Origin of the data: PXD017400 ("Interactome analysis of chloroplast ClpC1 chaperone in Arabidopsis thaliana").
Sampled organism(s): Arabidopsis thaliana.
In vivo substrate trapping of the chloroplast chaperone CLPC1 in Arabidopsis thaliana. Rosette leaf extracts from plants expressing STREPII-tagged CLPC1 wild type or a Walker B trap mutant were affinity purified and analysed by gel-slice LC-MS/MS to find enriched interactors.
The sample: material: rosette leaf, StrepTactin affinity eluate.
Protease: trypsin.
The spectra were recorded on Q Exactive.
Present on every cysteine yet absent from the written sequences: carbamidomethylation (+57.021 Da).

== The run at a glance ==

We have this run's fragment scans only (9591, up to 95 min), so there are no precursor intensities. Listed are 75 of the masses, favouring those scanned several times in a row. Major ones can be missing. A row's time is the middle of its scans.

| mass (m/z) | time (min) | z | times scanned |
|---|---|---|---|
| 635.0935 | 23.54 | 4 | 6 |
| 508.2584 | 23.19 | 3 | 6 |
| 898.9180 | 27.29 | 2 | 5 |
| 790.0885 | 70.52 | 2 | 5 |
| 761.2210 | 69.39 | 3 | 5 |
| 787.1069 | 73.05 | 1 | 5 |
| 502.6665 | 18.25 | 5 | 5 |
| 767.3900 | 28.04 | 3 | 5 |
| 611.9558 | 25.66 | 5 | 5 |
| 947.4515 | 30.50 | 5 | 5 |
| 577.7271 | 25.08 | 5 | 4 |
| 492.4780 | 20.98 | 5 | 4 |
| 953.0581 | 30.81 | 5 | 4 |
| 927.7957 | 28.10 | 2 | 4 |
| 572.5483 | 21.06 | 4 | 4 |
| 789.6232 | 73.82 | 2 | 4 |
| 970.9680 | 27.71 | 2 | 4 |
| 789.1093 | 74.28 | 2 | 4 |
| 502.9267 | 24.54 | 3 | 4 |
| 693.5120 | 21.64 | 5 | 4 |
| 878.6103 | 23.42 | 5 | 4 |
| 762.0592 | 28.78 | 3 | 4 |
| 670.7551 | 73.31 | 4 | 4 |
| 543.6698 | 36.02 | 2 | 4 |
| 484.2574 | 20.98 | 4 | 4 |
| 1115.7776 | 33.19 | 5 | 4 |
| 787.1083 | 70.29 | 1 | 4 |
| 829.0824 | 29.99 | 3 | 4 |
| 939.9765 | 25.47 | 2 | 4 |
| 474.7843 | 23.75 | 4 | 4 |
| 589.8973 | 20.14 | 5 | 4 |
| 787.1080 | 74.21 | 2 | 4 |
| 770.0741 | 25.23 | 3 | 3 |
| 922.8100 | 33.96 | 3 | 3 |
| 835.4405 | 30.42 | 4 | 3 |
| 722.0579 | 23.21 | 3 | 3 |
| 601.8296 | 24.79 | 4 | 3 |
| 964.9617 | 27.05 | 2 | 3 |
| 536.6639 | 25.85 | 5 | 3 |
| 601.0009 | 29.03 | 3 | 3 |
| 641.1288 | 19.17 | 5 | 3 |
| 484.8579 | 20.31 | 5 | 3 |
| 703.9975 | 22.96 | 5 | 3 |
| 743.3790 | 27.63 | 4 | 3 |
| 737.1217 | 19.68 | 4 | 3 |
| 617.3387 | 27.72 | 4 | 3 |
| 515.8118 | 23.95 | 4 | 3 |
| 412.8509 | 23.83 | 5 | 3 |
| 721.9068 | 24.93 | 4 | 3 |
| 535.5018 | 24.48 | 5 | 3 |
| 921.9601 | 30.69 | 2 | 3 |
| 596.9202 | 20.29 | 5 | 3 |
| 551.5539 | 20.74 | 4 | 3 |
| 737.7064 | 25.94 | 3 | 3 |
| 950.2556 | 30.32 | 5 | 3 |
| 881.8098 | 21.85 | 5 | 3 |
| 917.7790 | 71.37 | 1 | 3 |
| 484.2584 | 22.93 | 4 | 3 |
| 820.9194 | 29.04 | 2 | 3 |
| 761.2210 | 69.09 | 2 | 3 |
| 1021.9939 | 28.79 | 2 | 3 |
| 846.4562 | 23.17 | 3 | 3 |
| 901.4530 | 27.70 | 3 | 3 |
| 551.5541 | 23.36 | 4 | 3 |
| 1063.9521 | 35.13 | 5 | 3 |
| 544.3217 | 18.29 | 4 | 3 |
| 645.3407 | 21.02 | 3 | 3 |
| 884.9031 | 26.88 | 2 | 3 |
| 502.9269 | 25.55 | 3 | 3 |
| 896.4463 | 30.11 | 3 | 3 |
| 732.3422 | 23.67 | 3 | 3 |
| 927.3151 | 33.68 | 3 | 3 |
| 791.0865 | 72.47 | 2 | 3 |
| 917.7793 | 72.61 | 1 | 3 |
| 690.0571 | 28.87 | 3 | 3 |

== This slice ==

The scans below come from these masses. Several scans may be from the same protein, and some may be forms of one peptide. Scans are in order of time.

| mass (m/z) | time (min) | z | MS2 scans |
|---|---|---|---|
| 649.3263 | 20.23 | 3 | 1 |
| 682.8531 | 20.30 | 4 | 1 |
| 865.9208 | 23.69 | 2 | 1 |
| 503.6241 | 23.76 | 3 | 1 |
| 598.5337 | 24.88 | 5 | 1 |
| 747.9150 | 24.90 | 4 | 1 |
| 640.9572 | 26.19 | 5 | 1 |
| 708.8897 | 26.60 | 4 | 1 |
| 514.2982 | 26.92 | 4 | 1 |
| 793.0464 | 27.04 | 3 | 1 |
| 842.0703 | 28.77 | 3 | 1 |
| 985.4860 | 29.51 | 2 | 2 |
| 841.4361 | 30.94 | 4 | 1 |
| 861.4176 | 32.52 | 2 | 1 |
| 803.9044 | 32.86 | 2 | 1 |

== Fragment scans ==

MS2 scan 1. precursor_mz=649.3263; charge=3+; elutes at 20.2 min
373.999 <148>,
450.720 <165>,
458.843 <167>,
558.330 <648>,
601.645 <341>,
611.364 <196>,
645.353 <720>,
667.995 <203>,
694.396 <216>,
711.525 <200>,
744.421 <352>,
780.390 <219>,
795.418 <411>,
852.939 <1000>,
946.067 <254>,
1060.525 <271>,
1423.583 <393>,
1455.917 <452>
Assignment: SGPDSDGRVSPFVSPGVASK
Confidence: strong, 90%
Protein: Flocculation protein (DUF1296) (At3g07660, Q0WUY5)
Fragment annotation: {"y6": 558.330, "y7": 645.353, "y14++": 694.396, "y8": 744.421, "y16++": 795.418, "y17++": 852.939}

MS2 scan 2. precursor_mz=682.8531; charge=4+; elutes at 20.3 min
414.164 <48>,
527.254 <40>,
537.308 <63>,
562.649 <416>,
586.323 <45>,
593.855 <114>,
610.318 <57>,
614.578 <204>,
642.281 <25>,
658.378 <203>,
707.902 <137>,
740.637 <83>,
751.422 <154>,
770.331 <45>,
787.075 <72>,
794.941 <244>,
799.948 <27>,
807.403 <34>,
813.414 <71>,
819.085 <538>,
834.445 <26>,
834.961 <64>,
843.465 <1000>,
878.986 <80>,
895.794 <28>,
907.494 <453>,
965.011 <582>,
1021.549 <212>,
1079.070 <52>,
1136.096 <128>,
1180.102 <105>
Assignment: SSVPSNN[Deamidated]IDGAPSSVELSKNRVAVGSR
Confidence: moderate, 70%
Lower-ranked matches: SSVPSN[Deamidated]NIDGAPSSVELSKNRVAVGSR, very weak, 20%
Protein: Flocculation protein (DUF1296) (At3g07660, Q0WUY5)
Fragment annotation for the leading candidate: {"y10++": 537.308, "y16+++": 562.649, "y17+++": 586.323, "y11++": 593.855, "y12++": 658.378, "y13++": 707.902, "y14++": 751.422, "y15++": 794.941, "y24+++": 819.085, "y16-NH3++": 834.961, "y16++": 843.465, "y17++": 878.986, "y18++": 907.494, "y19++": 965.011, "y20++": 1021.549, "y21++": 1079.070, "y22++": 1136.096}

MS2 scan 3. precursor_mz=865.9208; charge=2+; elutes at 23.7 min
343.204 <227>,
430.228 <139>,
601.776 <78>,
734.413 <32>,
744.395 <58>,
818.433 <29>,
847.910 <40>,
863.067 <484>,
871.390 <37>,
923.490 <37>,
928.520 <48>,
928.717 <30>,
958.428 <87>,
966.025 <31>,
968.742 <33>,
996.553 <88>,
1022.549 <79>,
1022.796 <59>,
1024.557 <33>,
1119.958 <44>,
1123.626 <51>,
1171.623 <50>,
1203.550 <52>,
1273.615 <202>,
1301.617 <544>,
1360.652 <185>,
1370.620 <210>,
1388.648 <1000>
Assignment: SGPDSDGRVSPFVSPGVA
Confidence: strong, 90%
Protein: Flocculation protein (DUF1296) (At3g07660, Q0WUY5)
Fragment annotation: {"y4": 343.204, "y5": 430.228, "b12++": 601.776, "b9": 871.390, "b10": 958.428, "a13": 1273.615, "b13": 1301.617, "a14": 1360.652, "b14-H2O": 1370.620, "b14": 1388.648}

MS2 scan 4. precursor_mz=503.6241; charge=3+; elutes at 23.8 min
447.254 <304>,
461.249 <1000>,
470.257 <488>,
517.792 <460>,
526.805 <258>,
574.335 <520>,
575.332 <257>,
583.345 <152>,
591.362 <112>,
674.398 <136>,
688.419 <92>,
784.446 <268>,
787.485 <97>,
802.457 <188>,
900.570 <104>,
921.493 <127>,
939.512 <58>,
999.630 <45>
Assignment: QHVIIPNHILVPE
Confidence: very strong, 99%
Protein: Flocculation protein (DUF1296) (At3g07660, Q0WUY5)
Fragment annotation: {"b4-NH3": 461.249, "b8++": 470.257, "b9++": 526.805, "b5-NH3": 574.335, "PNHIL internal": 575.332, "b10++": 583.345, "b5": 591.362, "PNHILV internal": 674.398, "b6": 688.419, "b7-H2O": 784.446, "b7": 802.457, "b8": 939.512}

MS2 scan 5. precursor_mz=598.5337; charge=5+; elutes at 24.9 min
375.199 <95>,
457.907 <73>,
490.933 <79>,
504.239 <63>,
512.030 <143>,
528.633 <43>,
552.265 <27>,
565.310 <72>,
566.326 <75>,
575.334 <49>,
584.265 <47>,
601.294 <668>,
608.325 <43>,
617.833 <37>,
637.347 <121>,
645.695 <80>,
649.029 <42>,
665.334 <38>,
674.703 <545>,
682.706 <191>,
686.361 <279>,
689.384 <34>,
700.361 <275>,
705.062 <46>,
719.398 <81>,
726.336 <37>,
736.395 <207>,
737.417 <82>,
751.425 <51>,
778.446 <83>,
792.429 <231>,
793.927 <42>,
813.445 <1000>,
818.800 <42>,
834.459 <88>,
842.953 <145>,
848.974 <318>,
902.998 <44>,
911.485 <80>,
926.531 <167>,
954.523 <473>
Assignment: QLEDLQIQRQHVIIPNHILVPEAER
Confidence: strong, 90%
Protein: Flocculation protein (DUF1296) (At3g07660, Q0WUY5)
Fragment annotation: {"y3": 375.199, "y4": 504.239, "y5-NH3": 584.265, "y5": 601.294, "b10-H2O++": 617.833, "b11-H2O++": 686.361, "y6": 700.361, "b13-H2O++": 792.429, "y7": 813.445, "b14-H2O++": 848.974, "y8": 926.531, "b16-H2O++": 954.523}

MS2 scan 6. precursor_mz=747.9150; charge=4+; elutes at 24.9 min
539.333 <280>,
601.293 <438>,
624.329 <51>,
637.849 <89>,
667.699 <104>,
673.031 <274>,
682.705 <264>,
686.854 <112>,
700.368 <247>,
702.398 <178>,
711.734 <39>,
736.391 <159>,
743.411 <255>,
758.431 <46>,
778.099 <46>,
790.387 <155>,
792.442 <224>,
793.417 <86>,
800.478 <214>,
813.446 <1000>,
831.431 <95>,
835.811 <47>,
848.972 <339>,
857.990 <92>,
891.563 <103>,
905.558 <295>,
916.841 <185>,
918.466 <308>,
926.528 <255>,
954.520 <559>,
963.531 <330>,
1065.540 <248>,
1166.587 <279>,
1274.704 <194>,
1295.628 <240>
The same neutral mass as scan 5, in a different charge state and at about the same time. Recurring here: that scan's y5, y6, y7 and y8.
Assignment: QLEDLQIQRQHVIIPNHILVPEAER
Confidence: strong, 90%
Protein: Flocculation protein (DUF1296) (At3g07660, Q0WUY5)
Fragment annotation: {"y5": 601.293, "y11++": 637.849, "b11-NH3++": 686.854, "y6": 700.368, "b12-NH3++": 736.391, "precursor-H2O++++": 743.411, "b13-H2O++": 792.442, "y14++": 800.478, "y7": 813.446, "b14-H2O++": 848.972, "b14++": 857.990, "y8": 926.528, "b16-H2O++": 954.520, "b16++": 963.531, "y11": 1274.704}

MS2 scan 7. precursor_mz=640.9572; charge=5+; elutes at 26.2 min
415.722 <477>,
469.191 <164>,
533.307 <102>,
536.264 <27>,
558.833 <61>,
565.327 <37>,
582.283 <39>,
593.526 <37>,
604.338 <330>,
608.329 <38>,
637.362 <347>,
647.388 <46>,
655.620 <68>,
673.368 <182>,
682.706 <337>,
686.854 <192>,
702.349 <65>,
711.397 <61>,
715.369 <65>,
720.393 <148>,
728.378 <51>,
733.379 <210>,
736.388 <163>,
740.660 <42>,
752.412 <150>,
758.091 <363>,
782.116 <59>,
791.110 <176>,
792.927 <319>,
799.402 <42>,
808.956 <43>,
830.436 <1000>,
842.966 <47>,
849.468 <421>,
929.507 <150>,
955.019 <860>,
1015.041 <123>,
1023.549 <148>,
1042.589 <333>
Assignment: [Gln->pyro-Glu]-QLEDLQIQRQHVIIPNHILVPEAERTK
Confidence: very strong, 99%
Protein: Flocculation protein (DUF1296) (At3g07660, Q0WUY5)
Fragment annotation: {"y7++": 415.722, "b4": 469.191, "y4": 533.307, "b5": 582.283, "y5": 604.338, "precursor-H2O^5": 637.362, "b17+++": 682.706, "b11++": 686.854, "y6-H2O": 715.369, "b18+++": 720.393, "y6": 733.379, "b12++": 736.388, "y13++": 752.412, "b19+++": 758.091, "b20+++": 791.110, "b13++": 792.927, "y14++": 808.956, "y7": 830.436, "b14++": 849.468, "y8": 929.507, "b16++": 955.019, "b17-NH3++": 1015.041, "b17++": 1023.549, "y9": 1042.589}

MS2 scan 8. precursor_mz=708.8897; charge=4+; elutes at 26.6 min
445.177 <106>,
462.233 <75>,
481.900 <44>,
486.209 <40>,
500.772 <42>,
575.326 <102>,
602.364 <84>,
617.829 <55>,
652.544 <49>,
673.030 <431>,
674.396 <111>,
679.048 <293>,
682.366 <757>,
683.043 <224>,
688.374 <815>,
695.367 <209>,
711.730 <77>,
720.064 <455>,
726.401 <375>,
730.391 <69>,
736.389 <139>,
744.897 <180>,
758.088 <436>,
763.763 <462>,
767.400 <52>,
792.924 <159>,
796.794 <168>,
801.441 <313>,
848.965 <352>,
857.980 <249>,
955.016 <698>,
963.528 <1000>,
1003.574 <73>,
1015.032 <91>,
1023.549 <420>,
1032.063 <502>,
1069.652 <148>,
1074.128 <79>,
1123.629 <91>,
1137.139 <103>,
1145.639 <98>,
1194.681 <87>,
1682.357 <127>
Assignment: QLEDLQIQRQHVIIPNHILVPEAE
Confidence: strong, 85%
Protein: Flocculation protein (DUF1296) (At3g07660, Q0WUY5)
Fragment annotation: {"PNHIL internal": 575.326, "b10-H2O++": 617.829, "PNHILV internal": 674.396, "b17+++": 688.374, "b11++": 695.367, "b12-NH3++": 736.389, "b12++": 744.897, "b19+++": 763.763, "b13-NH3++": 792.924, "b20+++": 796.794, "b13++": 801.441, "b14-H2O++": 848.965, "b14++": 857.980, "b16-NH3++": 955.016, "b16++": 963.528, "b17-NH3++": 1023.549, "b17++": 1032.063, "b20++": 1194.681}

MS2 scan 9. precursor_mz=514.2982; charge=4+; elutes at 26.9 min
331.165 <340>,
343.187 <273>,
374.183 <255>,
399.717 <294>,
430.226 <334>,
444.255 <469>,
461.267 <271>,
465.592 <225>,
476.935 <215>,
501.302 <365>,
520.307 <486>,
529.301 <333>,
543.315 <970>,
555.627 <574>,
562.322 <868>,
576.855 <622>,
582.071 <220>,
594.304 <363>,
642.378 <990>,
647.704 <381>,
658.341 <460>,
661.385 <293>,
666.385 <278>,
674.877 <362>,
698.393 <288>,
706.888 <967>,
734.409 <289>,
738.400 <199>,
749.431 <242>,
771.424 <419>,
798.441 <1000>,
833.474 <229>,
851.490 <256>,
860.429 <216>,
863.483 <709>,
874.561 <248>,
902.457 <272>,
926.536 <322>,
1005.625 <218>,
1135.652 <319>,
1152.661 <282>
Assignment: ISKDVVEMLLKHVTTVKN
Confidence: very strong, 99%
Protein: V-type proton ATPase subunit G1 (VHA-G1, O82628)
Fragment annotation: {"y7++": 399.717, "SKDV internal": 430.226, "y4": 461.267, "y9++": 520.307, "b5": 543.315, "y5": 562.322, "y10++": 576.855, "b6": 642.378, "y17+++": 647.704, "y6": 661.385, "y12-NH3++": 698.393, "y12++": 706.888, "b13-NH3++": 738.400, "b7": 771.424, "y7": 798.441, "y15++": 863.483, "b8": 902.457, "y8": 926.536}

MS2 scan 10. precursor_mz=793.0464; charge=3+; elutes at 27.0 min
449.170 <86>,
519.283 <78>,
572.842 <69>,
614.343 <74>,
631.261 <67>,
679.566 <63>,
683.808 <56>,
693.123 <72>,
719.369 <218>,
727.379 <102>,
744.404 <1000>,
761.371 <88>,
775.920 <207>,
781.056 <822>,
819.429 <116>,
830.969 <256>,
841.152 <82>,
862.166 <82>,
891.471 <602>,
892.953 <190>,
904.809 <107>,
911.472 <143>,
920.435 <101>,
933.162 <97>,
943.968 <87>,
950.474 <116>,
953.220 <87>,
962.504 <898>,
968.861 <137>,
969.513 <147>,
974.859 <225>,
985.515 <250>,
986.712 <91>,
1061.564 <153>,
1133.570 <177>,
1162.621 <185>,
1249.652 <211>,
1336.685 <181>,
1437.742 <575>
Assignment: GSFDADFSITSSTVAFPQSEKR
Confidence: very strong, 99%
Protein: Flocculation protein (DUF1296) (At3g07660, Q0WUY5)
Fragment annotation: {"FDAD internal": 449.170, "y4": 519.283, "y13++": 719.369, "y6-NH3": 727.379, "y6": 744.404, "y14++": 775.920, "y15++": 819.429, "y7": 891.471, "y16++": 892.953, "y17++": 950.474, "y8": 962.504, "y9": 1061.564, "y10": 1162.621, "y11": 1249.652, "y12": 1336.685, "y13": 1437.742}

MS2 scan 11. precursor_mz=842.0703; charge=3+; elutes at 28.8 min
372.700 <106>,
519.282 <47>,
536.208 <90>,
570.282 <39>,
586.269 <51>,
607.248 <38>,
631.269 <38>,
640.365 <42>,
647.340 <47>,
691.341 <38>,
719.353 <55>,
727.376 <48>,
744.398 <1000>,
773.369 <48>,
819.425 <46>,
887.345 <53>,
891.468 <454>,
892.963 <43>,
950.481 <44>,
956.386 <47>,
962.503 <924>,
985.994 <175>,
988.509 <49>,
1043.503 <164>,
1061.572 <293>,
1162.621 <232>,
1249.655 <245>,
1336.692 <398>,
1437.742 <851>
Relative to scan 10, this peptide measures about 147.07 Da heavier. Shared peaks include scan 10's y9, y10, y11, y12, y13, y15++, y16++ and y17++.
Assignment: FGSFDADFSITSSTVAFPQSEKR
Confidence: very strong, 99%
Protein: Flocculation protein (DUF1296) (At3g07660, Q0WUY5)
Fragment annotation: {"y6++": 372.700, "y4": 519.282, "b5-H2O": 536.208, "b6-H2O": 607.248, "y5": 647.340, "y6-NH3": 727.376, "y6": 744.398, "y15++": 819.425, "b8": 887.345, "y7": 891.468, "y16++": 892.963, "y17++": 950.481, "b9-H2O": 956.386, "y8": 962.503, "y18++": 985.994, "y19++": 1043.503, "y9": 1061.572, "y10": 1162.621, "y11": 1249.655, "y12": 1336.692, "y13": 1437.742}

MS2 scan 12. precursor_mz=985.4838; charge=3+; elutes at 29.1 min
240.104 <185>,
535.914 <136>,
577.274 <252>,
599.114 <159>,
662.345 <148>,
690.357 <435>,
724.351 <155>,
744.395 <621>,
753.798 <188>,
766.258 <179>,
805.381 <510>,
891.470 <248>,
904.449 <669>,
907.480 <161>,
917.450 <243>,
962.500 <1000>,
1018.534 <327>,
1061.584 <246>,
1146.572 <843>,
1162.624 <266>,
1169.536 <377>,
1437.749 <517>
Assignment: TKLSFGSFDADFSITSSTVAFPQSEKR via the M+1 peak
Confidence: strong, 90%
Protein: Flocculation protein (DUF1296) (At3g07660, Q0WUY5)
Fragment annotation: {"y6": 744.395, "y7": 891.470, "y8": 962.500, "y9": 1061.584, "y10": 1162.624, "b11": 1169.536, "y13": 1437.749}

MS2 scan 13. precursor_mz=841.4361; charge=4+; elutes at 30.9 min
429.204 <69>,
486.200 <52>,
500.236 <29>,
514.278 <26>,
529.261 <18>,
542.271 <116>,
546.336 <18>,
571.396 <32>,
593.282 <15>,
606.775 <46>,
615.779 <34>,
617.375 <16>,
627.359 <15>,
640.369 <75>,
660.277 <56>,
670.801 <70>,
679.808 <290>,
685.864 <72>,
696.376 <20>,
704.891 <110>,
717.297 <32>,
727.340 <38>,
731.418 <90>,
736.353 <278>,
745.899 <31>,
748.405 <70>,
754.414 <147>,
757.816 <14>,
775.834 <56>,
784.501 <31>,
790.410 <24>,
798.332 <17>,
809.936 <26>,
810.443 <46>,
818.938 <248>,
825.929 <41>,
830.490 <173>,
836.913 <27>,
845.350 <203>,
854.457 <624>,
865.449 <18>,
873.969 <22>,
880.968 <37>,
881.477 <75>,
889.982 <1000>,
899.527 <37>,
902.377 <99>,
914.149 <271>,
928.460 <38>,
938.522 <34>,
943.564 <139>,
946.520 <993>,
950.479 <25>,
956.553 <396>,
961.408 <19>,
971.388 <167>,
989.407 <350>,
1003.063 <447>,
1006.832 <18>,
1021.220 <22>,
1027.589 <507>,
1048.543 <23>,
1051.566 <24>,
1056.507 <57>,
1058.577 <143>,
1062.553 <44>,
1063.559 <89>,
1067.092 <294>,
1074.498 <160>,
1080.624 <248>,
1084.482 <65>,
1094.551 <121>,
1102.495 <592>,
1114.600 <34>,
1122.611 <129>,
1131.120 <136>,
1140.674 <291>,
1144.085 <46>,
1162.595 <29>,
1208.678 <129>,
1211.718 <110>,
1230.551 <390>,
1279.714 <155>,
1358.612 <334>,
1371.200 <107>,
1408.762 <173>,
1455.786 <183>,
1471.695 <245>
Assignment: [Acetyl]-MESNRGQGSIQQLLAAEVEAQHIVNAARTAK
Confidence: very strong, 99%
Protein: V-type proton ATPase subunit G1 (VHA-G1, O82628)
Fragment annotation: {"b9-H2O++": 486.200, "y5": 546.336, "b11-H2O++": 606.775, "b11++": 615.779, "y6": 617.375, "y12++": 640.369, "b5": 660.277, "b12-H2O++": 670.801, "b12++": 679.808, "y13-NH3++": 696.376, "y13++": 704.891, "b6": 717.297, "b13-H2O++": 727.340, "y7": 731.418, "b13++": 736.353, "y14-NH3++": 745.899, "y14++": 754.414, "y15-H2O++": 809.936, "y15-H2O++ iso1": 810.443, "y15++": 818.938, "y8": 830.490, "b7": 845.350, "y16++": 854.457, "y17-H2O++": 880.968, "y17-H2O++ iso1": 881.477, "y17++": 889.982, "b8": 902.377, "b17++": 928.460, "y9": 943.564, "y18++": 946.520, "a9": 961.408, "b9-H2O": 971.388, "b9": 989.407, "y19++": 1003.063, "y20-NH3++": 1058.577, "y20++": 1067.092, "a10": 1074.498, "y10": 1080.624, "b10-H2O": 1084.482, "b10": 1102.495, "y21-NH3++": 1122.611, "y21++": 1131.120, "y11": 1208.678, "b11": 1230.551, "y12": 1279.714, "b12": 1358.612, "y13": 1408.762, "b13": 1471.695}

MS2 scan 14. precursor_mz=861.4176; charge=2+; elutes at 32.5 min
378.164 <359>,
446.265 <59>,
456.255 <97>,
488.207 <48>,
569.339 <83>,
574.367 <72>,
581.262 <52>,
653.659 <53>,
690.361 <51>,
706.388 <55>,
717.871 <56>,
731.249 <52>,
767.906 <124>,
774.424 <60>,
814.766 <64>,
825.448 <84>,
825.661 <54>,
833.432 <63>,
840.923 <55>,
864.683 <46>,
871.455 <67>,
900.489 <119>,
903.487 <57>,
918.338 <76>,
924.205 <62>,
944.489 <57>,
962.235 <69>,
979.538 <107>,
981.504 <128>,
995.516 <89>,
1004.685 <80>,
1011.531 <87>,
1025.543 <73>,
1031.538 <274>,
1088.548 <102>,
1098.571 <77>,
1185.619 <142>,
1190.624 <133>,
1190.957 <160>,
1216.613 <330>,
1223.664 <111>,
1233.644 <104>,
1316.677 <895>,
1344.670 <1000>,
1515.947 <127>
Assignment: DALRLPSFMGQQPFD
Confidence: very strong, 99%
Protein: Flocculation protein (DUF1296) (At3g07660, Q0WUY5)
Fragment annotation: {"y3": 378.164, "b4": 456.255, "y4-H2O": 488.207, "b5": 569.339, "b8": 900.489, "b9": 1031.538, "b10": 1088.548, "b11": 1216.613, "a12": 1316.677, "b12": 1344.670}

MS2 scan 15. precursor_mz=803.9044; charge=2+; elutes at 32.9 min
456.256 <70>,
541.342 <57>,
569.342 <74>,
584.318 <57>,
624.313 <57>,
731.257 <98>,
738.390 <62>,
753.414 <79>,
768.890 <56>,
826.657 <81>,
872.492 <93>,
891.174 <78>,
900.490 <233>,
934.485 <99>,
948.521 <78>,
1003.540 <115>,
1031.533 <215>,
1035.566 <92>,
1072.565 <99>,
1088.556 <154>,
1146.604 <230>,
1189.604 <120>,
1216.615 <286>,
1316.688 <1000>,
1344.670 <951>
Compared with scan 14, the neutral mass is about 115.03 Da lighter. Recurring here: scan 14's b4, b5, b8, b9, b10, b11 and b12.
Assignment: DALRLPSFMGQQPF
Confidence: very strong, 99%
Protein: Flocculation protein (DUF1296) (At3g07660, Q0WUY5)
Fragment annotation: {"b4": 456.256, "a5": 541.342, "b5": 569.342, "b8": 900.490, "a9": 1003.540, "b9": 1031.533, "b10": 1088.556, "b11": 1216.615, "b12": 1344.670}

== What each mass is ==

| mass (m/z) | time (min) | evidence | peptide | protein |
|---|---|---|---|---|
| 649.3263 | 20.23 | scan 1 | SGPDSDGRVSPFVSPGVASK | Flocculation protein (DUF1296) (Q0WUY5) |
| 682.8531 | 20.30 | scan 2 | SSVPSNN[Deamidated]IDGAPSSVELSKNRVAVGSR (site uncertain) | Flocculation protein (DUF1296) (Q0WUY5) |
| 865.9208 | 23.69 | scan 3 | SGPDSDGRVSPFVSPGVA | Flocculation protein (DUF1296) (Q0WUY5) |
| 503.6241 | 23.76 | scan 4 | QHVIIPNHILVPE | Flocculation protein (DUF1296) (Q0WUY5) |
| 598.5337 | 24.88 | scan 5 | QLEDLQIQRQHVIIPNHILVPEAER | Flocculation protein (DUF1296) (Q0WUY5) |
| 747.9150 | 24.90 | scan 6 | QLEDLQIQRQHVIIPNHILVPEAER | Flocculation protein (DUF1296) (Q0WUY5) |
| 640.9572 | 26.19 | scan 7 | [Gln->pyro-Glu]-QLEDLQIQRQHVIIPNHILVPEAERTK | Flocculation protein (DUF1296) (Q0WUY5) |
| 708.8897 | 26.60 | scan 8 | QLEDLQIQRQHVIIPNHILVPEAE | Flocculation protein (DUF1296) (Q0WUY5) |
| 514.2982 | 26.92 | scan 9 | ISKDVVEMLLKHVTTVKN | VHA-G1 |
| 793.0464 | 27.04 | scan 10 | GSFDADFSITSSTVAFPQSEKR | Flocculation protein (DUF1296) (Q0WUY5) |
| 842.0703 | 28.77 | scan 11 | FGSFDADFSITSSTVAFPQSEKR | Flocculation protein (DUF1296) (Q0WUY5) |
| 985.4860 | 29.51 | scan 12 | TKLSFGSFDADFSITSSTVAFPQSEKR via the M+1 peak | Flocculation protein (DUF1296) (Q0WUY5) |
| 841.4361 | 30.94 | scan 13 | [Acetyl]-MESNRGQGSIQQLLAAEVEAQHIVNAARTAK | VHA-G1 |
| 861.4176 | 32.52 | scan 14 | DALRLPSFMGQQPFD | Flocculation protein (DUF1296) (Q0WUY5) |
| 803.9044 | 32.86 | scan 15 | DALRLPSFMGQQPF | Flocculation protein (DUF1296) (Q0WUY5) |

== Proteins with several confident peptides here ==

- Scans 1, 2, 3, 4, 5, 6, 7, 8, 10, 11, 12, 14 and 15: 12 peptides of Flocculation protein (DUF1296) (At3g07660, Q0WUY5). These scans cover residues 181-207, 358-409, 520-534 and 545-564 of its 841 residues.
- Scans 9 and 13: 2 peptides of V-type proton ATPase subunit G1 (VHA-G1, O82628). These scans cover residues 1-31 and 93-110 of its 110 residues.